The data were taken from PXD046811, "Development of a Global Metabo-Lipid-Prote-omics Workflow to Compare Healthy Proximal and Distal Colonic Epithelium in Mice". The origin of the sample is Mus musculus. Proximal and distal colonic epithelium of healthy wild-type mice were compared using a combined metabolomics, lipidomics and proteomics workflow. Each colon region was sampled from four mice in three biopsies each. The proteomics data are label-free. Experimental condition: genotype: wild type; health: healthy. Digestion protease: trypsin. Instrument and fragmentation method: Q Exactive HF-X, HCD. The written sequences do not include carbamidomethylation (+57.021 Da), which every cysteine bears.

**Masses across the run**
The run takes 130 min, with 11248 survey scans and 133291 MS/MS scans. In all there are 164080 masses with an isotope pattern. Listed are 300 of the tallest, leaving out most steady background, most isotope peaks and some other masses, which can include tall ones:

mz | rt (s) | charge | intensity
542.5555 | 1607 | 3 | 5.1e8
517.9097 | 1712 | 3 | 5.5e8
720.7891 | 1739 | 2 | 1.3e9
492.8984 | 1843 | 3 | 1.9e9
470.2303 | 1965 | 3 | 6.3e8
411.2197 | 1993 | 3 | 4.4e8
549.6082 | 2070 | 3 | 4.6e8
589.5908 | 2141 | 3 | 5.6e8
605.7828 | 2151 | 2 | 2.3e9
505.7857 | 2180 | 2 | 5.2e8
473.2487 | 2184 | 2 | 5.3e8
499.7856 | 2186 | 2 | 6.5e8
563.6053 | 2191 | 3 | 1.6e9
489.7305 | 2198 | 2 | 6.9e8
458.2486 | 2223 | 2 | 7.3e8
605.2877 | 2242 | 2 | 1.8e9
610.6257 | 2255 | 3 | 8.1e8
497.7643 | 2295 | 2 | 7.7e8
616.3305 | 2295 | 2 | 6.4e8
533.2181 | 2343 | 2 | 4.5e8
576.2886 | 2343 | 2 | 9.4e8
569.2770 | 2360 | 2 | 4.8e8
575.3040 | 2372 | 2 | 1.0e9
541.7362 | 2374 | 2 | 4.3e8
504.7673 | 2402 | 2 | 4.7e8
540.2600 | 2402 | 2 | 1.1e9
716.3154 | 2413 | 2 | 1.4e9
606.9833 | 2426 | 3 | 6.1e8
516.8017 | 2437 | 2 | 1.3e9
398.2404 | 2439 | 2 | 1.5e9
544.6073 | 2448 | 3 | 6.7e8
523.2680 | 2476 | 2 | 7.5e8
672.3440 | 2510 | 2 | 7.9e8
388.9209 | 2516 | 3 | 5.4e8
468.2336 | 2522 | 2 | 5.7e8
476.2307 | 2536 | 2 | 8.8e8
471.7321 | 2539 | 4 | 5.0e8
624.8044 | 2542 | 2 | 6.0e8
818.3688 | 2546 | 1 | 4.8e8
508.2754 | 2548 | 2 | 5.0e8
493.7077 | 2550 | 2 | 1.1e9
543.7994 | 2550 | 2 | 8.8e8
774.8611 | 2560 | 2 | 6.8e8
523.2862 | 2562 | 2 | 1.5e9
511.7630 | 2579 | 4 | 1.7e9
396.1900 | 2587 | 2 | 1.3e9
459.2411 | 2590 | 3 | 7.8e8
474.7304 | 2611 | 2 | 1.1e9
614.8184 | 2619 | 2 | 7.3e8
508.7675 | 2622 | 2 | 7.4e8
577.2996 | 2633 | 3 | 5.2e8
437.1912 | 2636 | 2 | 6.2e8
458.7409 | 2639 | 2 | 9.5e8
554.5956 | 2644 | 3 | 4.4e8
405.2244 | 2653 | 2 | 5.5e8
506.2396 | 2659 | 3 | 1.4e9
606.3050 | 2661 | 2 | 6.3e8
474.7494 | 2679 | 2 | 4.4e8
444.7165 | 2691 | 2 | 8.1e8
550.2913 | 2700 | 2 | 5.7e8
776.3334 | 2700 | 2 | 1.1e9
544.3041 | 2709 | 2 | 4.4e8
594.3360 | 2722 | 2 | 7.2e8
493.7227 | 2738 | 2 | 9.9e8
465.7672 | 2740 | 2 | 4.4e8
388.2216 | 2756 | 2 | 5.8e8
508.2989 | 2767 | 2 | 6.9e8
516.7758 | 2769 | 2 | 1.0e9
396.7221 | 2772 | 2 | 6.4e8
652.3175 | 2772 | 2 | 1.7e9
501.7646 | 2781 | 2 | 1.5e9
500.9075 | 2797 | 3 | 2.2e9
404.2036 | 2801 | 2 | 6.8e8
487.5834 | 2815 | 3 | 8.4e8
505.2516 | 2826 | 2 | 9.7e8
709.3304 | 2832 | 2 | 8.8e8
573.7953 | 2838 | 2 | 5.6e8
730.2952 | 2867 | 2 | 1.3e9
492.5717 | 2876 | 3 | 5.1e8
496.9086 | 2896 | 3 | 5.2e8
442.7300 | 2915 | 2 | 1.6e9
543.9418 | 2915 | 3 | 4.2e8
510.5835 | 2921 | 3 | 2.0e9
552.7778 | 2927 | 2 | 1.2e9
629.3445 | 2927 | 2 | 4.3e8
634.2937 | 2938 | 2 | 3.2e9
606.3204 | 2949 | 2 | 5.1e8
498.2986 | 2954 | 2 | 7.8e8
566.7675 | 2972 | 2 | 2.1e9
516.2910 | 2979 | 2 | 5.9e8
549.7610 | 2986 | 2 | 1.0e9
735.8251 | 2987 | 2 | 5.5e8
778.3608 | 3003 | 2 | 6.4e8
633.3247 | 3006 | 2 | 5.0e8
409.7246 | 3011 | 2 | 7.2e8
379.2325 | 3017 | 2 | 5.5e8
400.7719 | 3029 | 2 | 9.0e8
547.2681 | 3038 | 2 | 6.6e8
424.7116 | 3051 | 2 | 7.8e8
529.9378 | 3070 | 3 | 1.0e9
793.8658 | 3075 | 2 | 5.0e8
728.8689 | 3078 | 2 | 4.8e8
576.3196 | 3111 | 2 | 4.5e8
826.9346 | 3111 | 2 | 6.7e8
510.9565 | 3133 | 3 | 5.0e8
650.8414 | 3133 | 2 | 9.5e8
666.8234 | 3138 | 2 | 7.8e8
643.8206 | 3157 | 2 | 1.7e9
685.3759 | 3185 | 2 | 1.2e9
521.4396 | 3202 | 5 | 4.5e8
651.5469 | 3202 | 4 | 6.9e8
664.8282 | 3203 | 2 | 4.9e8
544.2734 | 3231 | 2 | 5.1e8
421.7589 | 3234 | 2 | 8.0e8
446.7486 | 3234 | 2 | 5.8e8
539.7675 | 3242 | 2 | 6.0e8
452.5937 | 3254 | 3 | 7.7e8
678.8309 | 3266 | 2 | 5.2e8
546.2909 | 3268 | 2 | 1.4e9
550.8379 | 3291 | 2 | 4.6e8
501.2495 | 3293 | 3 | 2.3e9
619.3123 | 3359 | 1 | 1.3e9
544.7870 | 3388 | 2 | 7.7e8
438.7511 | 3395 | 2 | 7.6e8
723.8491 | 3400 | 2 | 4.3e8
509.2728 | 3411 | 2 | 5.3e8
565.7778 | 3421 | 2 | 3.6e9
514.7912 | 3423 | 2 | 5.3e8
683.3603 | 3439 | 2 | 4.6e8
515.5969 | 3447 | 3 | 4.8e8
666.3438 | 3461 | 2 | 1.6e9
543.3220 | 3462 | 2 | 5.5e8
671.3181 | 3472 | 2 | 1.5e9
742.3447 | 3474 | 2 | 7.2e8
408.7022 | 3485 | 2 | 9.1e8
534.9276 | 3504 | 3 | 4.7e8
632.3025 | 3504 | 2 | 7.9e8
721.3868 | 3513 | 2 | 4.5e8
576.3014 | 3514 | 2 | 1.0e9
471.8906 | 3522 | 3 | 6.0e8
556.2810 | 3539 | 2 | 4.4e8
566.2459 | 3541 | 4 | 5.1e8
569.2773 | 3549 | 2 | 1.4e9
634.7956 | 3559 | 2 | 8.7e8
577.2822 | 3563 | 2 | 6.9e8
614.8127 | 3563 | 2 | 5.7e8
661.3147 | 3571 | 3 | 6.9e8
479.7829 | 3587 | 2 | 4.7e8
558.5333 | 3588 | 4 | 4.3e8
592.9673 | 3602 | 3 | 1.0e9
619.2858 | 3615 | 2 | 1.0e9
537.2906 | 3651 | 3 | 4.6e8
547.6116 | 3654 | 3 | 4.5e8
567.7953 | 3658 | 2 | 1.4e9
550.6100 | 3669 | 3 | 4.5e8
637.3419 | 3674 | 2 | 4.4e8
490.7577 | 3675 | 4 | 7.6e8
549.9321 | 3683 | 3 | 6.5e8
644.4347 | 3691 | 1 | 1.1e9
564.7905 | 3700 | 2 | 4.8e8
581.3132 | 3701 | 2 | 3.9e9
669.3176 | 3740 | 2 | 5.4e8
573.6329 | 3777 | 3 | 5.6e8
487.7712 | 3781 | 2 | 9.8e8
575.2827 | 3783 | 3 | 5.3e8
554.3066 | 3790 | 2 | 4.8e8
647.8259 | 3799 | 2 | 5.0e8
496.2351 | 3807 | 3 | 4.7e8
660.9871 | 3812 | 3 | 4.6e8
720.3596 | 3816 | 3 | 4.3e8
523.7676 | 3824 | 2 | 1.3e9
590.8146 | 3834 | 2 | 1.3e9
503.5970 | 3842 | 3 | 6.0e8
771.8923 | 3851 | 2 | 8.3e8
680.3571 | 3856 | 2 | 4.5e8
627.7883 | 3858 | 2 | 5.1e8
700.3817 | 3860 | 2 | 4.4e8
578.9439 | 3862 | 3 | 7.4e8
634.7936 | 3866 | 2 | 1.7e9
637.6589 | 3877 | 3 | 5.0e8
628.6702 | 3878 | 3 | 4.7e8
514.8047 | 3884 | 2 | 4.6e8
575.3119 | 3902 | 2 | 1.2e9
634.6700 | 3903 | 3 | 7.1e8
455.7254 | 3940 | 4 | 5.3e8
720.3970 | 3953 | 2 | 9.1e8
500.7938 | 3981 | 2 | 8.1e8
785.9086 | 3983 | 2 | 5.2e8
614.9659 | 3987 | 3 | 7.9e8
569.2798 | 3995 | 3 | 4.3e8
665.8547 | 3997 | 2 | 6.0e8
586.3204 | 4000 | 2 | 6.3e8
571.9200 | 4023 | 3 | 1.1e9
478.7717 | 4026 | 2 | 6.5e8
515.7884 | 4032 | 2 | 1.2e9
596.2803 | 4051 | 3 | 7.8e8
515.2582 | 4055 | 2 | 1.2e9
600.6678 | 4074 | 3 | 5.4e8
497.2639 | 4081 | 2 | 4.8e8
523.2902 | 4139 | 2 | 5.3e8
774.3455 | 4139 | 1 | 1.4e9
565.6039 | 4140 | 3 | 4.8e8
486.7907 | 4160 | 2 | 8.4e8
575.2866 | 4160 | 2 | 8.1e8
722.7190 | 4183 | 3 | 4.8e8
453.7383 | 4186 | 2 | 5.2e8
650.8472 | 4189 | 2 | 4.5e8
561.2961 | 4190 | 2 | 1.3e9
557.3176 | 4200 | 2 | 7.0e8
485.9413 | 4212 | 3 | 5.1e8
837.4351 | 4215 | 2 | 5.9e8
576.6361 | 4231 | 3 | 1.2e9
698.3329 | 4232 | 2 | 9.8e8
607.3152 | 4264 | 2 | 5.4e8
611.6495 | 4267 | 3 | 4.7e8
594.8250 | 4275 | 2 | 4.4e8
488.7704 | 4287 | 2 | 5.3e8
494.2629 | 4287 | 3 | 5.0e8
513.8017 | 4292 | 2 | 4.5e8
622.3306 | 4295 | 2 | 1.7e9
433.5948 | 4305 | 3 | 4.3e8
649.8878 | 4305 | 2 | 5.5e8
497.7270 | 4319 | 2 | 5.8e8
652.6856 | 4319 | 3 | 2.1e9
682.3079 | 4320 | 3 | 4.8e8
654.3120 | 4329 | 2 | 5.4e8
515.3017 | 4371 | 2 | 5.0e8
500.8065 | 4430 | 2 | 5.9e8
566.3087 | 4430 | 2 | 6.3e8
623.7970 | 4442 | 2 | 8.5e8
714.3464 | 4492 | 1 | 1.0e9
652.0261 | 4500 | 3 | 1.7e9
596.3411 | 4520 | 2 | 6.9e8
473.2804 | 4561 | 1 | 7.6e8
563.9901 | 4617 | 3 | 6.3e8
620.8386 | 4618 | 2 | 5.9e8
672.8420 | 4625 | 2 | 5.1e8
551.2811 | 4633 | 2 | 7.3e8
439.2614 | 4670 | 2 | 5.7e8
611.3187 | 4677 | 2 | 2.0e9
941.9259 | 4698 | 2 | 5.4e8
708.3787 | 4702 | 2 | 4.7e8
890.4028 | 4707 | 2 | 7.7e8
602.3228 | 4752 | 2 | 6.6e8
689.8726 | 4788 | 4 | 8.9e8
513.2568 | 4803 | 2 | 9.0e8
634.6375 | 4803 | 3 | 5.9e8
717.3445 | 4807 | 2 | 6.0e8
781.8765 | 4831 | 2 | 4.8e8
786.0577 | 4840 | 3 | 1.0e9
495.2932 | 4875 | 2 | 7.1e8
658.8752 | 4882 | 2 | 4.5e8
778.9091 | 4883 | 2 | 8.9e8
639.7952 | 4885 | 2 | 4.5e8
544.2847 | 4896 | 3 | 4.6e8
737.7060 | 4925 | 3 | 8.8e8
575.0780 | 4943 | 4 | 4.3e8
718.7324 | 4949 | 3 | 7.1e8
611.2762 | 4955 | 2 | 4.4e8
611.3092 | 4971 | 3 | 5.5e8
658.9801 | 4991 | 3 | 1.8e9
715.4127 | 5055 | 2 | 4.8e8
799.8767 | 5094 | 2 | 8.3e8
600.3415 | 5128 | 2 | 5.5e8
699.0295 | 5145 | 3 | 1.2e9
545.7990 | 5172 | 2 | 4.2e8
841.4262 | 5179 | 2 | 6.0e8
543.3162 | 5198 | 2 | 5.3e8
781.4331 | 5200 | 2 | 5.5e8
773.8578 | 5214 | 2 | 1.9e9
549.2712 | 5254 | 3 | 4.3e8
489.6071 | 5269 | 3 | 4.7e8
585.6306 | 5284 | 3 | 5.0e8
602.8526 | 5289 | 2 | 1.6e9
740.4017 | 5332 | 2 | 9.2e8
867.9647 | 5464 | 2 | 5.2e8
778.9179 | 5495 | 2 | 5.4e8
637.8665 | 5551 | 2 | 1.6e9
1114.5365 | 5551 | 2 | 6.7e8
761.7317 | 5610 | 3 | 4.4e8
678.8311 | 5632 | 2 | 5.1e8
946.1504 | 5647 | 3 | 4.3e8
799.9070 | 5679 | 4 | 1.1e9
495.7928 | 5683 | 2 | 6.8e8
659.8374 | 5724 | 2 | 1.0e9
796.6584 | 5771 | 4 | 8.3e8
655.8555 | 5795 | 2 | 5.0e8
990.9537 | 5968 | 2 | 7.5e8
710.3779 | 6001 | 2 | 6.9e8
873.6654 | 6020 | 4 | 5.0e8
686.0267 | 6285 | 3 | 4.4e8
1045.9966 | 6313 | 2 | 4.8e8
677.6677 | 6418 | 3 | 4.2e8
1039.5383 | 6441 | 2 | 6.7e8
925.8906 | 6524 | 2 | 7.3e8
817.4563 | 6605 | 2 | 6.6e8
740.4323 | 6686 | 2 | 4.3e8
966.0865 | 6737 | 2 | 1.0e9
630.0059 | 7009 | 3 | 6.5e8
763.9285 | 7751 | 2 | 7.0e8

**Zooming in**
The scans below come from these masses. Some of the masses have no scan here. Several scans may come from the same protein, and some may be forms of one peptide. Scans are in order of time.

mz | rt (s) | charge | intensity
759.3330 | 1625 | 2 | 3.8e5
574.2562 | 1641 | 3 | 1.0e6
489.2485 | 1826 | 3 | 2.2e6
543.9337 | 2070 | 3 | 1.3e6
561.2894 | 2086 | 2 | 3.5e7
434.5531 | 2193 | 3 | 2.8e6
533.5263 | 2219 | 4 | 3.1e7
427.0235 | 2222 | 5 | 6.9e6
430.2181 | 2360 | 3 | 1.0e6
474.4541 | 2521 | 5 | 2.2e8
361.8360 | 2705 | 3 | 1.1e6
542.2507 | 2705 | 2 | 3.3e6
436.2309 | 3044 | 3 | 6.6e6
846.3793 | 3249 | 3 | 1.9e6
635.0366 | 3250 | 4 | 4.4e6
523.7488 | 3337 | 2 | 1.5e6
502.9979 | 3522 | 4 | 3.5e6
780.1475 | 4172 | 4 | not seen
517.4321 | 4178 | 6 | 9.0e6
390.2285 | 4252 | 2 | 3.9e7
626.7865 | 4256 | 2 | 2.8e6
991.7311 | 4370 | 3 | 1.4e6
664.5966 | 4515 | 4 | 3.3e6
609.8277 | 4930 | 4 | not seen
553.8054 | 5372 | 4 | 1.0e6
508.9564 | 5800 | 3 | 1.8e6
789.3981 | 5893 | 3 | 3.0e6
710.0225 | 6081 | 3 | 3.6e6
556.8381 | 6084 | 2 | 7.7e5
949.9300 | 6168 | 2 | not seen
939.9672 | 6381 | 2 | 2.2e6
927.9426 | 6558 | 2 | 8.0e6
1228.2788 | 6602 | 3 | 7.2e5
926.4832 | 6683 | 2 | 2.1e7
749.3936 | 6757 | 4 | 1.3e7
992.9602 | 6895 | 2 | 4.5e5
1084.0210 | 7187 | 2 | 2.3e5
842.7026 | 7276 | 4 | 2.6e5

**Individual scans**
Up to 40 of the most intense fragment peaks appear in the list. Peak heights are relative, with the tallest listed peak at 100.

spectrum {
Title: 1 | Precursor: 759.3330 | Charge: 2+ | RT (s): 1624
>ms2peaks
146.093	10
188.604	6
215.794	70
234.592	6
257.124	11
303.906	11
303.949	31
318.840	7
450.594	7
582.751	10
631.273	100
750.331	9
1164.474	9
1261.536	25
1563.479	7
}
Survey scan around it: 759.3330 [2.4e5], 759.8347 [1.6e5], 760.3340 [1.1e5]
Call: QQPPSSACAACGQR
How sure: 60%
Competing matches: something else [40%]
Fragment matches:
b2: 257.124
y11++: 582.751
y12++: 631.273
parent-H2O++: 750.331
y11: 1164.474
y12: 1261.536

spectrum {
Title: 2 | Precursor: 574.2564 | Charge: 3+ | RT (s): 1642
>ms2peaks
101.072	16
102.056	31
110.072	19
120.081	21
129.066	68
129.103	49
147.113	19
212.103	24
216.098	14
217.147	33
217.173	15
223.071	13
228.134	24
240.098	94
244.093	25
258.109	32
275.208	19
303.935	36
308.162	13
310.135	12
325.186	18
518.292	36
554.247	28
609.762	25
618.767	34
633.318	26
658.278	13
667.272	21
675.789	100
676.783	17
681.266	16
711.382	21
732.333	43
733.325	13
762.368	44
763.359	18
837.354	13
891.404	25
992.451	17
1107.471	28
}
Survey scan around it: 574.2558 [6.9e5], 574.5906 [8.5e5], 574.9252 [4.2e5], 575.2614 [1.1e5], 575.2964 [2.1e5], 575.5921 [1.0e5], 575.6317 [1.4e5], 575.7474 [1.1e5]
Call: EQINEDTEEDGGEKK
How sure: 99%
Competing matches: none in contention
Fragment matches:
imm(Q): 101.072
a1: 102.056
y1-H2O: 129.103
y1: 147.113
internal NE-CO: 216.098
internal IN: 228.134
b2-H2O: 240.098
internal NE: 244.093
b2: 258.109
y2: 275.208
y6-H2O++: 308.162
y5: 518.292
y10++: 554.247
y11-H2O++: 609.762
y11++: 618.767
y6: 633.318
y12-NH3++: 667.272
y12++: 675.789
y13++: 732.333
y7: 762.368
y8: 891.404
y9: 992.451
y10: 1107.471

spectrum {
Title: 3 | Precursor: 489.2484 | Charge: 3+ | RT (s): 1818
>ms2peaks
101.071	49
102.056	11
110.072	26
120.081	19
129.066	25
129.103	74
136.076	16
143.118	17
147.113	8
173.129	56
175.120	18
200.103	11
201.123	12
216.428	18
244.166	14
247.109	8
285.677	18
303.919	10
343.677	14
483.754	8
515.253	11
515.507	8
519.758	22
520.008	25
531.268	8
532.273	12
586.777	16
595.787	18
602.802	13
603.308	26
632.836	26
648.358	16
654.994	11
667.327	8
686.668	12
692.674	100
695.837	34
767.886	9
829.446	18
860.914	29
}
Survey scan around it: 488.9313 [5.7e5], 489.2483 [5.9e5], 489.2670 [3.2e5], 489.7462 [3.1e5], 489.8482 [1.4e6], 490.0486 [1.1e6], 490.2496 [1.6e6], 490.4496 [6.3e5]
Call: FKETNDKAELDR
How sure: 90%
Competing matches: none in contention
Fragment matches:
imm(E): 102.056
imm(F): 120.081
y1: 175.120
y4-NH3: 515.253
y9++: 531.268
y4: 532.273
y10-H2O++: 586.777
y10++: 595.787
y5: 603.308

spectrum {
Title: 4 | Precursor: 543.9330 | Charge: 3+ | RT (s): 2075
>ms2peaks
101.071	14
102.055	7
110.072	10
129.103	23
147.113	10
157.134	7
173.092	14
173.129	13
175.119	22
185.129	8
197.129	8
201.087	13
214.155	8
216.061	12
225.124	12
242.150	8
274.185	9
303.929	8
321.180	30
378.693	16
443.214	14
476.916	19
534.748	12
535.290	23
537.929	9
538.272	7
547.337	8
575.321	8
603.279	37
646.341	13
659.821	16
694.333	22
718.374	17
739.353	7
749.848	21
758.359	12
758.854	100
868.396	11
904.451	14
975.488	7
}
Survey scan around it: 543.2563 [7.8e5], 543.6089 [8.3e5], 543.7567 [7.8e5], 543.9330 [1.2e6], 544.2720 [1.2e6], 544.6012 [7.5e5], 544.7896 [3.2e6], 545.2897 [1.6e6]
Call: LQ(-nh3)SIGTENTEENRR
How sure: 30%
Competing matches: something else [70%]
Fragment matches:
imm(E): 102.055
y1: 175.119
a2: 197.129
b2: 225.124
parent-H2O+++: 537.929
y10++: 603.279
y11++: 659.821
y13-H2O++: 749.848
y13++: 758.854

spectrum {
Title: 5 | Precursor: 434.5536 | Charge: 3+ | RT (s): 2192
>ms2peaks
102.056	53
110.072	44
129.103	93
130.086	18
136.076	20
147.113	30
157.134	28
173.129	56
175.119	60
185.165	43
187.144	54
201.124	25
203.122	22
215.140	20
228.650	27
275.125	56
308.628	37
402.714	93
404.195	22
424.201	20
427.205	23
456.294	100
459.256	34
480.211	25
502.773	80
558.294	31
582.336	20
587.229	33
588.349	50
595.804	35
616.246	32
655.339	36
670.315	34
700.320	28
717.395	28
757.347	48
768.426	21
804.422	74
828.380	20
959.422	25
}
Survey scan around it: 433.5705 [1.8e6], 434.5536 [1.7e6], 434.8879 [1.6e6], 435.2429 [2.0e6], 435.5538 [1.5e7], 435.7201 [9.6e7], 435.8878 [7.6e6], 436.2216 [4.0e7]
Call: KTIMQLCHDR
How sure: 99%
Competing matches: none in contention
Fragment matches:
imm(H): 110.072
y1: 175.119
y3: 427.205
y7++: 480.211
y4: 587.229
y5: 700.320
y6: 828.380
y7: 959.422

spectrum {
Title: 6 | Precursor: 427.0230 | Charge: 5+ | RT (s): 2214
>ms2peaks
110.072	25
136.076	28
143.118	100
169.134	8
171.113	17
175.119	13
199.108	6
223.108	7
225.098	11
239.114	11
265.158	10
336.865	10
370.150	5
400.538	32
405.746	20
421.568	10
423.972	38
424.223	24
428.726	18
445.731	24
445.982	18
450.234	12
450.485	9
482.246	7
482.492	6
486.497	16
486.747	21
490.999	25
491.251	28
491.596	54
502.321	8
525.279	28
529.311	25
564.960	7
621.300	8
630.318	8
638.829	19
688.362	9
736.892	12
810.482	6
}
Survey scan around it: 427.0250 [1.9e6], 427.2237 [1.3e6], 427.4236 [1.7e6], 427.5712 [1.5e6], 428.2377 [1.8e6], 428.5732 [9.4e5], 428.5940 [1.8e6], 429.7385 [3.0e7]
Call: GIYSHTPVSQGRPEQYRR
How sure: 90%
Competing matches: none in contention
Fragment matches:
imm(H): 110.072
imm(Y): 136.076
a2: 143.118
b2: 171.113
y1: 175.119
internal TP: 199.108
internal SH: 225.098
internal HT: 239.114
y12+++: 491.596
y13+++: 525.279
y10-NH3++: 630.318
y10++: 638.829
y11++: 688.362
y12++: 736.892

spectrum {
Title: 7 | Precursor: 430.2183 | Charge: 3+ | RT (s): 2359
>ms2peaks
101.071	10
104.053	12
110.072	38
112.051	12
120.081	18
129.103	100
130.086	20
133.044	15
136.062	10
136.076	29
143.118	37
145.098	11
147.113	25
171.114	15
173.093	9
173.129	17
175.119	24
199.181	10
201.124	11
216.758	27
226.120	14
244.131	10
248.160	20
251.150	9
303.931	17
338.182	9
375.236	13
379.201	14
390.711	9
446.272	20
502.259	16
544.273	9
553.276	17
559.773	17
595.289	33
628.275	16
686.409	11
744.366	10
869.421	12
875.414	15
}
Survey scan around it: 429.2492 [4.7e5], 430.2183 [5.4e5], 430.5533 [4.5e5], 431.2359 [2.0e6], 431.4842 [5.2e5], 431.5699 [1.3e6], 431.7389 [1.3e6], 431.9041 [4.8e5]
Call: VADKMDHLMTK
How sure: 99%
Competing matches: none in contention
Fragment matches:
imm(M): 104.053
imm(H): 110.072
y1-H2O: 129.103
y1-NH3: 130.086
a2: 143.118
y1: 147.113
b2: 171.114
y2: 248.160
y3: 379.201
y8++: 502.259
y9++: 559.773
y10++: 595.289
y6: 744.366
y7: 875.414

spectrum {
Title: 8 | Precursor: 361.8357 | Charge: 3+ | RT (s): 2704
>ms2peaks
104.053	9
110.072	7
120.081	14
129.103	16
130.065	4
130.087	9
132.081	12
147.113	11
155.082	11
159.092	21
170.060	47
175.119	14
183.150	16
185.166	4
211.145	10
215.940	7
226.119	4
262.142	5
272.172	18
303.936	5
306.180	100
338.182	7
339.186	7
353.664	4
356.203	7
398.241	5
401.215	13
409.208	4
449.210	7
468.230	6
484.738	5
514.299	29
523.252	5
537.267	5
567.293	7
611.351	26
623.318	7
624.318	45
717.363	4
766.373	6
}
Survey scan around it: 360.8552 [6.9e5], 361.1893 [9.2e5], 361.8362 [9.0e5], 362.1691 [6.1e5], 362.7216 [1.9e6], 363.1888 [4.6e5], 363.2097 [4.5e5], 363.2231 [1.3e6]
Call: WMDKNFDK
How sure: 99%
Competing matches: none in contention
Fragment matches:
imm(M): 104.053
imm(F): 120.081
y1-H2O: 129.103
y1-NH3: 130.087
y1: 147.113
imm(W): 159.092
y2: 262.142
y3: 409.208
y7++: 449.210
y4: 523.252
y6: 766.373

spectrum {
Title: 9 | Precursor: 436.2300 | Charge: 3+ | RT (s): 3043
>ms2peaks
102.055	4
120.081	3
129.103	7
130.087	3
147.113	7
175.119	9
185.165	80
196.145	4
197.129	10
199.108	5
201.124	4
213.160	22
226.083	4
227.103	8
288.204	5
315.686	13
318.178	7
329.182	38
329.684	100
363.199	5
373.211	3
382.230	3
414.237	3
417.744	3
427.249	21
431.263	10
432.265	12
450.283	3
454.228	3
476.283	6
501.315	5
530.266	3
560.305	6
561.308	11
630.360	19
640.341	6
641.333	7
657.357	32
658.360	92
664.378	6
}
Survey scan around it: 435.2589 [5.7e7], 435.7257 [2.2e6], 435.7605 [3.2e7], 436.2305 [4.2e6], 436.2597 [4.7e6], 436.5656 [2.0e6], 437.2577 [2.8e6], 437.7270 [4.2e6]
Call: ENQTAVDVFKR
How sure: 90%
Competing matches: none in contention
Fragment matches:
a1: 102.055
imm(F): 120.081
y1: 175.119
b2-H2O: 226.083
y6++: 382.230
y7++: 417.744
y3: 450.283
y5: 664.378
Probably co-isolated: VIPELNGK (2+), giving y1 147.113, b2 213.160, y3 318.178, y4 431.263, y5 560.305, y6 657.357

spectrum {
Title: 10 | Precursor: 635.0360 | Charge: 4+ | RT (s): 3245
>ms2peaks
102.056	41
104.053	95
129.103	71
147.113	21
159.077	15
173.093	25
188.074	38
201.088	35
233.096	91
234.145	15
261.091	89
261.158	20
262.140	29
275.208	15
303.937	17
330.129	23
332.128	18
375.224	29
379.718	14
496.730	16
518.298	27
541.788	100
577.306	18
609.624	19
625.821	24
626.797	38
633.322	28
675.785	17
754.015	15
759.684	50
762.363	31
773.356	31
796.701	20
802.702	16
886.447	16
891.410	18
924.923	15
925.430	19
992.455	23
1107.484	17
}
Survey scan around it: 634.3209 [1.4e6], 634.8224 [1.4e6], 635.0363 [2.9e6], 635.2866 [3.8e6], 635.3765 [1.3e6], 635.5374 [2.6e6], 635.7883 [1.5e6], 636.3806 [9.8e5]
Compared with scan 2, the neutral mass is about 816.37 Da heavier. Recurring here: scan 2's y2, y5, y6, y7, y8, y9, y10 and y12++.
Call: MEAEEVKEQINEDTEEDGGEKK
How sure: 99%
Competing matches: none in contention
Fragment matches:
imm(E): 102.056
imm(M): 104.053
y1-H2O: 129.103
y1: 147.113
internal EA-CO: 173.093
internal EA: 201.088
a2: 233.096
b2: 261.091
y2: 275.208
internal EAE: 330.129
b3: 332.128
y9++: 496.730
y5: 518.298
y6: 633.322
y12++: 675.785
y20+++: 759.684
y7: 762.363
y21+++: 802.702
y8: 891.410
y16++: 924.923
y16++ M+1: 925.430
y9: 992.455
y10: 1107.484

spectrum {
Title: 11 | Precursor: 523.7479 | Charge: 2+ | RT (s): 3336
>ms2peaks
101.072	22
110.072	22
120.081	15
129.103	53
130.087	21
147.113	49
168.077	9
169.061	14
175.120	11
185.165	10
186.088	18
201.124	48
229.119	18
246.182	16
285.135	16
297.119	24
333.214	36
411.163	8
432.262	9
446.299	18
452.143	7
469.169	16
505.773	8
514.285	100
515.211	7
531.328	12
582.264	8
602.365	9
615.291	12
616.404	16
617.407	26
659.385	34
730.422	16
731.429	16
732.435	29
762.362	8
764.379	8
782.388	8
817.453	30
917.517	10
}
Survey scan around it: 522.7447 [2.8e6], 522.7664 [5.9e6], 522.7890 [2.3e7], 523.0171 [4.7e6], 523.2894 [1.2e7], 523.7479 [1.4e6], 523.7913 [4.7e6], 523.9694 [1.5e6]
Call: FHFPGPCGK
How sure: 90%
Competing matches: none in contention
Fragment matches:
imm(H): 110.072
imm(F): 120.081
y1-H2O: 129.103
y1-NH3: 130.087
y1: 147.113
b2: 285.135
y6: 615.291
y7: 762.362
Probably co-isolated: QGQDGLLSVK (2+), giving b2 186.088, y2 246.182, y3 333.214, y4 446.299, y6 616.404, y7 731.429

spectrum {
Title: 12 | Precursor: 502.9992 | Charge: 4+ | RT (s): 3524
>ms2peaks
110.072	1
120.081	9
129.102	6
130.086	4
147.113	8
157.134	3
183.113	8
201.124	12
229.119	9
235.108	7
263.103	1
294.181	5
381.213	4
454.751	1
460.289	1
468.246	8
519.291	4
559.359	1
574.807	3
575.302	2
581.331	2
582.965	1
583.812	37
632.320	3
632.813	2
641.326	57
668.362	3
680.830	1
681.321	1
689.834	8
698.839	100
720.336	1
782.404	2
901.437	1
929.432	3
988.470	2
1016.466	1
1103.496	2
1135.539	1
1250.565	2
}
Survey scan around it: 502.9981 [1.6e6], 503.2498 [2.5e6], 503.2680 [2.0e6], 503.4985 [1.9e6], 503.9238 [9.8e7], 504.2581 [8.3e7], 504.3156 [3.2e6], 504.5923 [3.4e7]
Call: EQNEEVIQKEHEMLPR
How sure: 60%
Competing matches: ENDEIEAGIDGVVSMRFK [15%]; something else [25%]
The fragments do not clearly separate these candidates.
Fragment matches, assuming the first:
imm(H): 110.072
y9-H2O++: 575.302
y10-NH3++: 632.320
y6: 782.404
Probably co-isolated: LDDERVNSLSSFK (3+), giving y1 147.113, b2 229.119, y2 294.181, y3 381.213, y4 468.246, y5 581.331, y6 668.362, b8 929.432

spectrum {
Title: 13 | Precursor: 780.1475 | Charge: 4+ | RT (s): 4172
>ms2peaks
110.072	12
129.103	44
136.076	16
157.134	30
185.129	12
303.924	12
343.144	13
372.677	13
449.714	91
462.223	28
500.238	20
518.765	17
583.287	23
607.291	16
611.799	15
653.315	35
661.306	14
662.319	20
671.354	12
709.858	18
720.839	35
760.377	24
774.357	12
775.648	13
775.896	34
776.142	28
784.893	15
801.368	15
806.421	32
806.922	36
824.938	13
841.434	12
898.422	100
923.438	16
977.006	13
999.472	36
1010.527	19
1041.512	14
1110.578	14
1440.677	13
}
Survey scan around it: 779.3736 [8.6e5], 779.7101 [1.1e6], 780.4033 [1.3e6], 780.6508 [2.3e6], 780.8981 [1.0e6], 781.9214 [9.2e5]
Call: ALSDHHVYLEGTLLKPNMVTPGHACTQK
How sure: 99%
Competing matches: none in contention
Fragment matches:
imm(H): 110.072
y1-H2O: 129.103
imm(Y): 136.076
a2: 157.134
b2: 185.129
internal PNM: 343.144
y6++: 372.677
y8++: 449.714
b8++: 462.223
y9++: 500.238
b9++: 518.765
b10++: 583.287
y5: 607.291
b11++: 611.799
b12-H2O++: 653.315
b6: 661.306
b12++: 662.319
b13-H2O++: 709.858
y13++: 720.839
b7: 760.377
parent-H2O++++: 775.648
parent-NH3++++: 775.896
parent-NH3++++ M+1: 776.142
y14++: 784.893
y7: 801.368
y15++: 841.434
y8: 898.422
b8: 923.438
y18++: 977.006
y9: 999.472
b18++: 1010.527
b20++: 1110.578
y13: 1440.677

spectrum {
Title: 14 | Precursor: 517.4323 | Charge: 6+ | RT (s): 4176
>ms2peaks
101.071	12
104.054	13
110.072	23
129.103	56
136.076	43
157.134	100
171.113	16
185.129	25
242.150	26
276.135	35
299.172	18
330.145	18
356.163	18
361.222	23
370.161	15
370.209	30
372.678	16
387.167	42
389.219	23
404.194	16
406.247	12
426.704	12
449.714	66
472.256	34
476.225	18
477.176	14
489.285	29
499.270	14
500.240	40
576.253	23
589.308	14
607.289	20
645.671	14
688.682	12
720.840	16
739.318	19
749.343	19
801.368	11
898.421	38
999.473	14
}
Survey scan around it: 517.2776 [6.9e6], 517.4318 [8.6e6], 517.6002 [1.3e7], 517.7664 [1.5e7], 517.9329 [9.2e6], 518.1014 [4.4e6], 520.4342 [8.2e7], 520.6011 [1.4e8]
Call: ALSDHHVYLEGT(-h2o)LLKPNMVTPGHACTQK
How sure: 10%
Competing matches: ALSD(-h2o)HHVYLEGTLLKPNMVTPGHACTQK [10%]; ALSDHHVYLE(-h2o)GTLLKPNMVTPGHACTQK [5%]; ALS(-h2o)DHHVYLEGTLLKPNMVTPGHACTQK [5%]; something else [70%]
Positional isomers that this scan does not fully resolve.
Fragment matches, assuming the first:
imm(Q): 101.071
imm(M): 104.054
imm(H): 110.072
y1-H2O: 129.103
imm(Y): 136.076
a2: 157.134
b2: 185.129
y6++: 372.678
y8++: 449.714
y9++: 500.240
y5: 607.289
y18+++: 645.671
y19+++: 688.682
y13++: 720.840
y7: 801.368
y8: 898.421
y9: 999.473

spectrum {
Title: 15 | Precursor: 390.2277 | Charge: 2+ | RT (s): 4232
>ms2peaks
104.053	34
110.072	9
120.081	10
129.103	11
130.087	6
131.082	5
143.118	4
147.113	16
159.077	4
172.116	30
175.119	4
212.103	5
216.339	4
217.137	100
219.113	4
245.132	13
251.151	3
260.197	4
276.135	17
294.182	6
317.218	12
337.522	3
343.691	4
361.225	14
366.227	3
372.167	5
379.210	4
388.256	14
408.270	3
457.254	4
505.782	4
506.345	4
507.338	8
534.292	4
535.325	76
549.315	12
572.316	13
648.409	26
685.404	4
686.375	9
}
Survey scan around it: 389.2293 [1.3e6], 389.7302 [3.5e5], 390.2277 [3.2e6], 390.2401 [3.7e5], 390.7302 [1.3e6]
Call: MIFAGIK
How sure: 99%
Competing matches: none in contention
Fragment matches:
imm(M): 104.053
imm(F): 120.081
y1-H2O: 129.103
y1-NH3: 130.087
y1: 147.113
a2: 217.137
internal FA: 219.113
b2: 245.132
y2: 260.197
internal FAG: 276.135
y3: 317.218
y4: 388.256
y5: 535.325
y6: 648.409

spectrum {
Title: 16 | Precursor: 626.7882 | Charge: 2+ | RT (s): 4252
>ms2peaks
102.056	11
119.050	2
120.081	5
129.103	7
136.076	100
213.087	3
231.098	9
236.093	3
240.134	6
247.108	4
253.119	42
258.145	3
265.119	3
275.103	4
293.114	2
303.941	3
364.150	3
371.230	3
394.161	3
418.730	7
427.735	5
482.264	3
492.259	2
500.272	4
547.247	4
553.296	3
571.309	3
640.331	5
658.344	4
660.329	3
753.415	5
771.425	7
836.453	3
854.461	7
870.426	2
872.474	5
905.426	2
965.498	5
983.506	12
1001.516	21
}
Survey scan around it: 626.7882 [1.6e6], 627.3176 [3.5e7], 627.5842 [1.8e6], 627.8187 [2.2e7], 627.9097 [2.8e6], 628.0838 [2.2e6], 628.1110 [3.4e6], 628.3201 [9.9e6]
Call: TMM(ox)NTWTLQ(-nh3)K
How sure: 25%
Competing matches: something else [75%]
Fragment matches:
y1-H2O: 129.103
y2-H2O: 240.134
y2: 258.145
y3: 371.230
y5: 658.344

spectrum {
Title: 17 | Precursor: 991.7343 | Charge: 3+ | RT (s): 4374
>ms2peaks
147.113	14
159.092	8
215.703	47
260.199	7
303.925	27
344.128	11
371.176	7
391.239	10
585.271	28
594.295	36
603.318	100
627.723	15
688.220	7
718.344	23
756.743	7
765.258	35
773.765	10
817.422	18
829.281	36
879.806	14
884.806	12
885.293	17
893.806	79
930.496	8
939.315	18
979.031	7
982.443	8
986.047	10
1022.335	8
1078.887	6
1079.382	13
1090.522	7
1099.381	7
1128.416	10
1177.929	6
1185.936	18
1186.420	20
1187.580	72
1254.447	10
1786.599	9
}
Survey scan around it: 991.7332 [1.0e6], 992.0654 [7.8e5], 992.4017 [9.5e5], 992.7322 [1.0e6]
Call: CTCHEGGHWECDQEPCLVDPDMIK
How sure: 99%
Competing matches: none in contention
Fragment matches:
y1: 147.113
imm(W): 159.092
y2: 260.199
internal PDM: 344.128
internal PCL: 371.176
y3: 391.239
internal PCLVD: 585.271
y10++: 594.295
y5: 603.318
b10++: 627.723
b5: 688.220
y6: 718.344
b12++: 765.258
y7: 817.422
b13++: 829.281
b14-H2O++: 884.806
b14-NH3++: 885.293
b14++: 893.806
y8: 930.496
b8: 939.315
parent-NH3+++: 986.047
b16++: 1022.335
b17++: 1078.887
b17++ M+1: 1079.382
y9: 1090.522
b18++: 1128.416
b19++: 1185.936
y10: 1187.580
b10: 1254.447
b14: 1786.599

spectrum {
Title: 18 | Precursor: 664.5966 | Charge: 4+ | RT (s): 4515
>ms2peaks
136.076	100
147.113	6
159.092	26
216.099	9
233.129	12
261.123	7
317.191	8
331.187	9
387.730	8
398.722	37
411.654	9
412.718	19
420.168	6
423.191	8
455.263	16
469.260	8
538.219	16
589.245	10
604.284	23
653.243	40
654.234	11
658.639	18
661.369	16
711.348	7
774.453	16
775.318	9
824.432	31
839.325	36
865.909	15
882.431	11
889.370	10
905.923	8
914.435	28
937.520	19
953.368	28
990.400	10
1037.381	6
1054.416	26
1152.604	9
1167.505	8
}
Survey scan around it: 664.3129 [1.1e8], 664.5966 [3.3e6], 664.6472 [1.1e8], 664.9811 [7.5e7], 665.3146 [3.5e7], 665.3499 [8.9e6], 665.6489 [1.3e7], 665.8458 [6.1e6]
Call: MGATIVLQM(ox)VCLVNAELYPTFIR
How sure: 40%
Competing matches: M(ox)GATIVLQMVCLVNAELYPTFIR [15%]; something else [45%]
Positional isomers that this scan does not fully resolve.
Fragment matches, assuming the first:
imm(Y): 136.076
y5++: 317.191
y6++: 398.722
y7++: 455.263

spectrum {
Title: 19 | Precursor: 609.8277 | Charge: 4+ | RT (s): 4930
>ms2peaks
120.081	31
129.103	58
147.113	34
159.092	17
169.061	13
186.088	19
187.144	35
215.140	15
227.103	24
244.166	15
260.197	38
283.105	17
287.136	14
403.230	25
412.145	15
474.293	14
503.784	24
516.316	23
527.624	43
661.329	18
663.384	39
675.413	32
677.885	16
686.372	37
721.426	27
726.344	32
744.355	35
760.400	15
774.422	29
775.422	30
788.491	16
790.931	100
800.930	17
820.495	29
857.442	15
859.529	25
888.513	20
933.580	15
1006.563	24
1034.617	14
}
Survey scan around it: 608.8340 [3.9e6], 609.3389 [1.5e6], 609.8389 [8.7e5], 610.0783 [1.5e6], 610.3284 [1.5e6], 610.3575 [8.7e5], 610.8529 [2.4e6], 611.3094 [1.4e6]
Call: no confident match

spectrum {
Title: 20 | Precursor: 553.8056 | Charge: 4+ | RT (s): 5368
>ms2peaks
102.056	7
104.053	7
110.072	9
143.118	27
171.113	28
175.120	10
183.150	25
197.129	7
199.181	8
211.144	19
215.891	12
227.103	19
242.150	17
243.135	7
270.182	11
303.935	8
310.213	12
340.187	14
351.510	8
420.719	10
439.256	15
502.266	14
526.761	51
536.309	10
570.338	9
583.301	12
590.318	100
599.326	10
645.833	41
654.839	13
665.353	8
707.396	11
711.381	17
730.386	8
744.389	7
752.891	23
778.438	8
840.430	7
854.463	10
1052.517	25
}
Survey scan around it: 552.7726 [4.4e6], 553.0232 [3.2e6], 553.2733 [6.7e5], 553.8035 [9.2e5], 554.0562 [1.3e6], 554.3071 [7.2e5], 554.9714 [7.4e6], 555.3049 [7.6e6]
Call: GIVPIVEPEILPDGDHDLKR
How sure: 90%
Competing matches: none in contention
Fragment matches:
imm(E): 102.056
imm(H): 110.072
a2: 143.118
b2: 171.113
y1: 175.120
b3: 270.182
internal IVP: 310.213
internal PEI: 340.187
y9+++: 351.510
y7++: 420.719
internal PIVE: 439.256
y13+++: 502.266
y9++: 526.761
internal PIVEP: 536.309
y10++: 583.301
internal PIVEPE: 665.353
y13++: 752.891
y7: 840.430
y9: 1052.517

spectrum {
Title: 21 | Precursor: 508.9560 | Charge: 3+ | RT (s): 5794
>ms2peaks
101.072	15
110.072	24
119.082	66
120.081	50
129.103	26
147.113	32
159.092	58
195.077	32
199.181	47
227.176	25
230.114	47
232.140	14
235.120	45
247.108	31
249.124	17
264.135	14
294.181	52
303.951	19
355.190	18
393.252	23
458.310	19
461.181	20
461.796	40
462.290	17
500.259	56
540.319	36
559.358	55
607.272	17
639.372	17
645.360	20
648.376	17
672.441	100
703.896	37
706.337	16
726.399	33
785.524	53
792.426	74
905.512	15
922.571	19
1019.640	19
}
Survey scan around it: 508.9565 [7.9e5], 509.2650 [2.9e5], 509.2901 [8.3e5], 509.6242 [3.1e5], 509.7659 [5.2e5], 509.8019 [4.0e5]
Call: TQEFPHILTLIGR
How sure: 99%
Competing matches: none in contention
Fragment matches:
imm(Q): 101.072
imm(H): 110.072
imm(F): 120.081
b2: 230.114
y2: 232.140
y4: 458.310
y8++: 461.796
y5: 559.358
y11-H2O++: 639.372
y11++: 648.376
y6: 672.441
y12-NH3++: 703.896
y7: 785.524
y9: 1019.640

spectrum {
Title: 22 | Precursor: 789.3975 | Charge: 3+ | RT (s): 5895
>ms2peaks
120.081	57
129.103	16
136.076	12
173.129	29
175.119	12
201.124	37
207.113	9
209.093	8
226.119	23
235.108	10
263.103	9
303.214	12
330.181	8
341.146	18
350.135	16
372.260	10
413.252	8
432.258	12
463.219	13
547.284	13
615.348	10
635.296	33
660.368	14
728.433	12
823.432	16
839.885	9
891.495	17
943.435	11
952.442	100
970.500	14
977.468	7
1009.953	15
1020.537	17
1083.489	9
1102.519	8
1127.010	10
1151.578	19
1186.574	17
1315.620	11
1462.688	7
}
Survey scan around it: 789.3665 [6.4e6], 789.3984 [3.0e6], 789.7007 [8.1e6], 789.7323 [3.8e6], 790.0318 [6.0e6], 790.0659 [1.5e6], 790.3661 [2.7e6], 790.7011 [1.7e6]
Call: NKGITWGEDTLMEYLENPKK
How sure: 90%
Competing matches: none in contention
Fragment matches:
y1-H2O: 129.103
imm(Y): 136.076
b2-NH3: 226.119
internal ENP: 341.146
y3: 372.260
b4: 413.252
y5: 615.348
y6: 728.433
y7: 891.495
y16++: 977.468
y8: 1020.537
b10: 1102.519
y9: 1151.578
Probably co-isolated: ISFDPQDTFESEFYLDEKR (3+), giving y1 175.119, b2 201.124, y2 303.214, y3 432.258, b4 463.219, y4 547.284, y5 660.368, y6 823.432, y7 970.500, y9 1186.574, y10 1315.620, y11 1462.688

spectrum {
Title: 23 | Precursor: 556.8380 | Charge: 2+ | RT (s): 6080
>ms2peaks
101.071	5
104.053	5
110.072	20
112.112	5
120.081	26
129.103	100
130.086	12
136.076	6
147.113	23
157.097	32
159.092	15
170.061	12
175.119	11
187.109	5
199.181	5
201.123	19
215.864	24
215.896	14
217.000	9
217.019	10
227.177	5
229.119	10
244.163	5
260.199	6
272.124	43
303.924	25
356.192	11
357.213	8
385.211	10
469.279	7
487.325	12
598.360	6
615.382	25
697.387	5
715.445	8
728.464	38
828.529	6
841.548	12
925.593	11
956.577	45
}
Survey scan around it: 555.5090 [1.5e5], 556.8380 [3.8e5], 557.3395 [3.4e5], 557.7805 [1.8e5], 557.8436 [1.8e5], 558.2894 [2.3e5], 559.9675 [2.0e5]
Call: GVDLLQNLIK
How sure: 99%
Competing matches: none in contention
Fragment matches:
imm(Q): 101.071
a2: 129.103
y1-NH3: 130.086
y1: 147.113
b2: 157.097
internal LL-CO: 199.181
internal DL-CO: 201.123
internal LL: 227.177
internal DL: 229.119
y2: 260.199
b3: 272.124
internal LQN: 356.192
a4: 357.213
b4: 385.211
internal LLQN: 469.279
y4: 487.325
y5-NH3: 598.360
y5: 615.382
y6: 728.464
y7: 841.548
y8: 956.577

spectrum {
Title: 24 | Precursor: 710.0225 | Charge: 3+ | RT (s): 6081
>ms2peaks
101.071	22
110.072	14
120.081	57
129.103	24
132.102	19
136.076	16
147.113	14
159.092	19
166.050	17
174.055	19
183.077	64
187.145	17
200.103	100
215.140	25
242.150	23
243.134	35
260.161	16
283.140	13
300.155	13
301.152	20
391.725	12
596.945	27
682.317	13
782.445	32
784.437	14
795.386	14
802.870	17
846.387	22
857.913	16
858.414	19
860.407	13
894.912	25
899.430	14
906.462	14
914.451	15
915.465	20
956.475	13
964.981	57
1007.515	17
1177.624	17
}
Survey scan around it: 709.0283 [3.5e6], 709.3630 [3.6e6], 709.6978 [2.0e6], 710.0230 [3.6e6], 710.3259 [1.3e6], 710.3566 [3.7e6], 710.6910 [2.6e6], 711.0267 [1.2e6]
Call: AQTLDQWLEQHKGDFAQL
How sure: 90%
Competing matches: none in contention
Fragment matches:
imm(Q): 101.071
imm(H): 110.072
imm(F): 120.081
y1: 132.102
imm(W): 159.092
b2-NH3: 183.077
internal TL-CO: 187.145
b2: 200.103
internal TL: 215.140
y2-H2O: 242.150
y2-NH3: 243.134
y2: 260.161
b3-H2O: 283.140
b3: 301.152
y14++: 857.913
y14++ M+1: 858.414
b15++: 899.430
y15++: 914.451
y8: 915.465
b8: 956.475
y16++: 964.981

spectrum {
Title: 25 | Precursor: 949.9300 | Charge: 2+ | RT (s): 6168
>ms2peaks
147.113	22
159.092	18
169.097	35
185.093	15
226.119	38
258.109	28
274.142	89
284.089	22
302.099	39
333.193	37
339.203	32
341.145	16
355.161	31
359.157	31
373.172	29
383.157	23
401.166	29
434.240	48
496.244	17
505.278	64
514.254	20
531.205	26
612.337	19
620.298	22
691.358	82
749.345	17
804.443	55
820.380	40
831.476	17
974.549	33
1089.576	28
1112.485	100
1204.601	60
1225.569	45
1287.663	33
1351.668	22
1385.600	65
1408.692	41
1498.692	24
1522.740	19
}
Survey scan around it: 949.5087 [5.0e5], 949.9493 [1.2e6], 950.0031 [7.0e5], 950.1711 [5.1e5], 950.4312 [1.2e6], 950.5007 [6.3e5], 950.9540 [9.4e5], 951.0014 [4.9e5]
Call: EGDVLCIYEAEMQWR
How sure: 99%
Competing matches: none in contention
Fragment matches:
imm(W): 159.092
b3-H2O: 284.089
b3: 302.099
a4: 373.172
b4-H2O: 383.157
b4: 401.166
b5-H2O: 496.244
b5: 514.254
y4: 620.298
y5: 749.345
y6: 820.380
y8: 1112.485
y9: 1225.569
y10: 1385.600
y11: 1498.692

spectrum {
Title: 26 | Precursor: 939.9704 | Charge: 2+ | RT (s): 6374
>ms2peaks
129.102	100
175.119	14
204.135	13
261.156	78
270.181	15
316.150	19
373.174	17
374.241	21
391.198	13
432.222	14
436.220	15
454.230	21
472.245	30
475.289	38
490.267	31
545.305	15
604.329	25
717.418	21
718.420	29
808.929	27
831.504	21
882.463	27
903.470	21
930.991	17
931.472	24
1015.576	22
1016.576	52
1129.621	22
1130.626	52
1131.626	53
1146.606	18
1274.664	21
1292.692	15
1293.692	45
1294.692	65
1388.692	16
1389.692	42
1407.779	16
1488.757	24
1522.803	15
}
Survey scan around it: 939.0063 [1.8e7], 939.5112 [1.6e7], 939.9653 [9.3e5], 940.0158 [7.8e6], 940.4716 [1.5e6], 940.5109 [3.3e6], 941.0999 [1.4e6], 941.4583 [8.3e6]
Call: DFKVDQ(deam)EIMNIIQER
How sure: 85%
Competing matches: something else [15%]
Fragment matches:
y1: 175.119
b3: 391.198
y3: 432.222
internal KVDQ(deam): 472.245
b4: 490.267
y4: 545.305
y13++: 808.929
y14++: 882.463
y7: 903.470
parent-NH3++: 931.472
y10: 1274.664
y11: 1389.692
y12: 1488.757

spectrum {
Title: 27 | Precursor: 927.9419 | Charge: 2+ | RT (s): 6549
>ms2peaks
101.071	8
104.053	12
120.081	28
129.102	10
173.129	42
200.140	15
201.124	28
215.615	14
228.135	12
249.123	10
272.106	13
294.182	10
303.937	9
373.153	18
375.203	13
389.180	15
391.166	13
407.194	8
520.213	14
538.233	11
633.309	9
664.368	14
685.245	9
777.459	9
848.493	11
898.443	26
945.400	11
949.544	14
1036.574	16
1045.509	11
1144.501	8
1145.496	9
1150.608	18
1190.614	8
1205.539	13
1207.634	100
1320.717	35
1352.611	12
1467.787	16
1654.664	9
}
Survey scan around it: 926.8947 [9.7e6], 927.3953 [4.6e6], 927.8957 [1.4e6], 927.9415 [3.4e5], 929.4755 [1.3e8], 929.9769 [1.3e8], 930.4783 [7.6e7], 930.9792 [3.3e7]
Call: NLFQFCFPAAYYASR
How sure: 90%
Competing matches: none in contention
Fragment matches:
imm(Q): 101.071
imm(F): 120.081
a2: 200.140
b2: 228.135
b3: 375.203
b5-NH3: 633.309
y8: 898.443
y9: 1045.509
y10: 1205.539
y11: 1352.611

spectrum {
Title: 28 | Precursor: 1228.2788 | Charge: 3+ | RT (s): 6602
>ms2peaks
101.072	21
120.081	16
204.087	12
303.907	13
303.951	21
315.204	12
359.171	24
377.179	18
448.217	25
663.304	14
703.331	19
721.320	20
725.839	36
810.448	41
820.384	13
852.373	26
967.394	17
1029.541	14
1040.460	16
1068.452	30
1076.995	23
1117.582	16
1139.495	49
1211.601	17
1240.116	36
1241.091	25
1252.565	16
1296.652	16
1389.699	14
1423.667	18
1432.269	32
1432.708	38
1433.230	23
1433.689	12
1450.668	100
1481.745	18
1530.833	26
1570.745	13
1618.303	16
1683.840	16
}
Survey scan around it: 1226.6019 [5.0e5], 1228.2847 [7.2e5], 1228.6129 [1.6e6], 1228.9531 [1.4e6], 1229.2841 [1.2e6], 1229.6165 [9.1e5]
Call: FTQAGSEVSALLGRIPSAVGYQPTLATDMGTMQER
How sure: 90%
Competing matches: none in contention
Fragment matches:
imm(Q): 101.072
imm(F): 120.081
b3-H2O: 359.171
b3: 377.179
b4: 448.217
y6-H2O: 703.331
b7: 721.320
y13++: 725.839
b8: 820.384
y7: 852.373
y8: 967.394
y9: 1068.452
y20++: 1076.995
y10: 1139.495
y22++: 1211.601
y23++: 1240.116
y11: 1252.565
y24++: 1296.652
y13: 1450.668
b29++: 1481.745
b15: 1530.833
y31++: 1618.303

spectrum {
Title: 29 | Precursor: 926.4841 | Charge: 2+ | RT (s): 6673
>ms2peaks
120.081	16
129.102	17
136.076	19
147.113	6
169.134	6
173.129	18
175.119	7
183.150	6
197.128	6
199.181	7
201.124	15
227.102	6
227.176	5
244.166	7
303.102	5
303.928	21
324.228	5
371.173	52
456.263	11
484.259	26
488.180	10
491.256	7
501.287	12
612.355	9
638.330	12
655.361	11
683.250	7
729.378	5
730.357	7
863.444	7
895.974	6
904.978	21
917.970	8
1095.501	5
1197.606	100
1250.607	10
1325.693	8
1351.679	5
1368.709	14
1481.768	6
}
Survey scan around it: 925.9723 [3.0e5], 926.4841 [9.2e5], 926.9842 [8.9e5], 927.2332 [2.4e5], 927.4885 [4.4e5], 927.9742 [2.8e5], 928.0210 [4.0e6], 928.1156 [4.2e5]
Call: CPLLK(carb)PWALTFSYGR
How sure: 40%
Competing matches: something else [60%]
Fragment matches:
imm(F): 120.081
imm(Y): 136.076
y1: 175.119
internal LL-CO: 199.181
internal LL: 227.176
internal PLL: 324.228
b3: 371.173
a4: 456.263
b4: 484.259
b5-NH3: 638.330
b5: 655.361
b12++: 729.378
y6: 730.357
parent-NH3++: 917.970
y10: 1197.606
y11-NH3: 1351.679
y11: 1368.709

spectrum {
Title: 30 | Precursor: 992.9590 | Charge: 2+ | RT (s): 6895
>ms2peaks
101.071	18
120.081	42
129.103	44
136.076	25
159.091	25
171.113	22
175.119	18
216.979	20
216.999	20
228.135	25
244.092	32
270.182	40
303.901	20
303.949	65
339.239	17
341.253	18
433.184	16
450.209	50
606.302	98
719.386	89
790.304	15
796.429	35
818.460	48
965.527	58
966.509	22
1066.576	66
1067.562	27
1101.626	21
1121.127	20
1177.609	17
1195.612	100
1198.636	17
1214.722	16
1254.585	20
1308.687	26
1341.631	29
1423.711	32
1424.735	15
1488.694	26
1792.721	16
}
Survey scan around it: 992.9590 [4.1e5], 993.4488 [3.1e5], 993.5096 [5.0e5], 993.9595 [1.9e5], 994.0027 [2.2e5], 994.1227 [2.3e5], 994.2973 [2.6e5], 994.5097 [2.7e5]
Call: GTNECDIETFVLGVW(diox)GR
How sure: 90%
Competing matches: none in contention
Fragment matches:
imm(F): 120.081
imm(W): 159.091
internal LG: 171.113
y1: 175.119
internal NE: 244.092
internal VLG: 270.182
y3-NH3: 433.184
y3: 450.209
y5: 606.302
y6: 719.386
b7: 790.304
y7: 818.460
y8: 965.527
y9: 1066.576
y10-H2O: 1177.609
y10: 1195.612
y11: 1308.687
y12: 1423.711

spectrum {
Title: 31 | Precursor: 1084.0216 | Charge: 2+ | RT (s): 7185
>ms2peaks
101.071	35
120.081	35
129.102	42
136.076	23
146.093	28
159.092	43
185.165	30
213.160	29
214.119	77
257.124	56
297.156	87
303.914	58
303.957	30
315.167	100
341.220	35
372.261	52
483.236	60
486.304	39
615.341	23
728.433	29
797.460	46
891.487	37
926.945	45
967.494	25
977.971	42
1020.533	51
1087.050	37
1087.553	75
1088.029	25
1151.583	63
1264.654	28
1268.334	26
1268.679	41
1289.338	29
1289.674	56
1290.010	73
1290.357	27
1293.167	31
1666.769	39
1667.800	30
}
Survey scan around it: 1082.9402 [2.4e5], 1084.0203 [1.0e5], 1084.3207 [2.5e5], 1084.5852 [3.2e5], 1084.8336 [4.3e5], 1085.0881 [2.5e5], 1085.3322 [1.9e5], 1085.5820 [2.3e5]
Relative to scan 22, the neutral mass is about 199.14 Da lighter. Recurring here: scan 22's y3, y5, y6, y7, y8 and y9.
Call: (carb)-GITWGEDTLMEYLENPKK
How sure: 90%
Competing matches: none in contention
Fragment matches:
y1-H2O: 129.102
imm(Y): 136.076
imm(W): 159.092
b2: 214.119
b3-H2O: 297.156
b3: 315.167
y3: 372.261
b4-H2O: 483.236
y4: 486.304
y5: 615.341
y6: 728.433
y7: 891.487
y15++: 926.945
y8: 1020.533
y9: 1151.583
y10: 1264.654
y14: 1666.769

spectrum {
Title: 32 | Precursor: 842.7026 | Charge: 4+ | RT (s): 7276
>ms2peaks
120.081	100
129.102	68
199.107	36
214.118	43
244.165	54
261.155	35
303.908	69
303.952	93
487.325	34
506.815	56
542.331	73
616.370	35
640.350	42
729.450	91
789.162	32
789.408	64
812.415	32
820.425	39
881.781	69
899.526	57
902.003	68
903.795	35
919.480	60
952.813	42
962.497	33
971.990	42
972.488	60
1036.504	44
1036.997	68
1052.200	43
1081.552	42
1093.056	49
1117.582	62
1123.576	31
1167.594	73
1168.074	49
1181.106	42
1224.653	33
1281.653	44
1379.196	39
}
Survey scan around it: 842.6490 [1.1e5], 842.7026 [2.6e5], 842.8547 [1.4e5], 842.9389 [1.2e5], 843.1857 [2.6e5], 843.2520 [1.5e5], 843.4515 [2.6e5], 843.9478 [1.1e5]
Call: SVFKPIVQIAVIESSESLDCQLLAVTHAGVR at M+1
How sure: 65%
Competing matches: something else [35%]
Fragment matches:
imm(F): 120.081
y6+++: 214.118
b9++: 506.815
b10++: 542.331
y6: 640.350
y15++: 820.425
b8: 899.526
y17-H2O++: 919.480
y18++: 971.990
y18++ M+1: 972.488
y19++: 1036.504
y19++ M+1: 1036.997
y20++: 1093.056

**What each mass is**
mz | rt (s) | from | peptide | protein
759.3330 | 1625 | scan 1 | QQPPSSACAACGQR (uncertain) | Micall1, if the peptide is right
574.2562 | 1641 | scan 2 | EQINEDTEEDGGEKK | Hmgn5
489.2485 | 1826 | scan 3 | FKETNDKAELDR | Ik
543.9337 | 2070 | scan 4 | LQ(-nh3)SIGTENTEENRR (only a guess) | Aldoa, if the peptide is right
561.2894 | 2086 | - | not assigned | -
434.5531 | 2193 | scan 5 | KTIMQLCHDR | Polr2e
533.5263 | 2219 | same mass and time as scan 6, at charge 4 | GIYSHTPVSQGRPEQYRR | Tinagl1
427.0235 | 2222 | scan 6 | GIYSHTPVSQGRPEQYRR | Tinagl1
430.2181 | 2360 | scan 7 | VADKMDHLMTK | Fkbp15
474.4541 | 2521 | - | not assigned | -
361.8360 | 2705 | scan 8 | WMDKNFDK | Erap1
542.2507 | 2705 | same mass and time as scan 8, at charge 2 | WMDKNFDK | Erap1
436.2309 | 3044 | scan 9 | ENQTAVDVFKR | Rheb
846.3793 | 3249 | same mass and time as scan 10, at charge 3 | MEAEEVKEQINEDTEEDGGEKK | Hmgn5
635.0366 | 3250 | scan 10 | MEAEEVKEQINEDTEEDGGEKK | Hmgn5
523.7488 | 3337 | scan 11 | FHFPGPCGK | Sirt5
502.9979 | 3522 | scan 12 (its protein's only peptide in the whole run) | EQNEEVIQKEHEMLPR (uncertain) | Limch1, if the peptide is right (rests on one peptide)
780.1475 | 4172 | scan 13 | ALSDHHVYLEGTLLKPNMVTPGHACTQK | Aldoa
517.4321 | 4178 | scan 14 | ALSDHHVYLEGT(-h2o)LLKPNMVTPGHACTQK (only a guess) | Aldoa, if the peptide is right
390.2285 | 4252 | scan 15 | MIFAGIK | Cycs (or a close relative)
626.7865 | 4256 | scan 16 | TMM(ox)NTWTLQ(-nh3)K (only a guess) | Erap1, if the peptide is right
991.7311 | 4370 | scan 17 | CTCHEGGHWECDQEPCLVDPDMIK | Tinagl1
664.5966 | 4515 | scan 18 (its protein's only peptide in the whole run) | MGATIVLQM(ox)VCLVNAELYPTFIR (only a guess) | Slc22a1, if the peptide is right (rests on one peptide)
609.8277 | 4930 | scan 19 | not assigned | -
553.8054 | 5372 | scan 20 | GIVPIVEPEILPDGDHDLKR | Aldoa (or a close relative)
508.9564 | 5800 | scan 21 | TQEFPHILTLIGR | Erap1
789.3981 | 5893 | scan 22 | NKGITWGEDTLMEYLENPKK | Cycs
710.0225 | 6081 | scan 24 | AQTLDQWLEQHKGDFAQL | Nmral1
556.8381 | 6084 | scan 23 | GVDLLQNLIK | Asap1 (or a close relative)
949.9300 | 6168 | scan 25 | EGDVLCIYEAEMQWR | Ndufb10
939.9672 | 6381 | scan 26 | DFKVDQ(deam)EIMNIIQER | Ndufb10
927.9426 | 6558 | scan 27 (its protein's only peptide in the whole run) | NLFQFCFPAAYYASR | G6pc3 (rests on one peptide)
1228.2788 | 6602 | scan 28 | FTQAGSEVSALLGRIPSAVGYQPTLATDMGTMQER | Atp5f1b
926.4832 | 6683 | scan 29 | CPLLK(carb)PWALTFSYGR (only a guess) | Aldoa, if the peptide is right
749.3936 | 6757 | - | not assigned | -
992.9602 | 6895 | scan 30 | GTNECDIETFVLGVW(diox)GR | Tinagl1
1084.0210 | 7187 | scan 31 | (carb)-GITWGEDTLMEYLENPKK | Cycs
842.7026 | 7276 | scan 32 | SVFKPIVQIAVIESSESLDCQLLAVTHAGVR at M+1 (uncertain) | Nup155, if the peptide is right

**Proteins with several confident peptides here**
- Scans 2 and 10: 2 peptides of High mobility group nucleosome-binding domain-containing protein 5 (Hmgn5, Q9JL35). These scans cover residues 92-113 of its 406 residues.
- Scans 6, 17 and 30: 3 peptides of Tubulointerstitial nephritis antigen-like (Tinagl1, Q99JR5). These scans cover residues 124-147, 378-395 and 441-457 of its 466 residues.
- Scans 8 and 21: 2 peptides of Endoplasmic reticulum aminopeptidase 1 (Erap1, Q9EQH2). These scans cover residues 818-830 and 910-917 of its 930 residues. Scan 16 may belong here too.
- Scans 13 and 20: 2 peptides of Fructose-bisphosphate aldolase A (Aldoa, P05064). These scans cover residues 182-201 and 216-243 of its 364 residues. 1 of the peptides could also come from a close relative. Scans 4, 14 and 29 may belong here too.
- Scans 15, 22 and 31: 3 peptides of Cytochrome c, somatic (Cycs, P62897). These scans cover residues 55-74 and 81-87 of its 105 residues. 1 of the peptides could also come from a close relative.
- Scans 25 and 26: 2 peptides of NADH dehydrogenase [ubiquinone] 1 beta subcomplex subunit 10 (Ndufb10, Q9DCS9). These scans cover residues 79-93 and 95-109 of its 176 residues.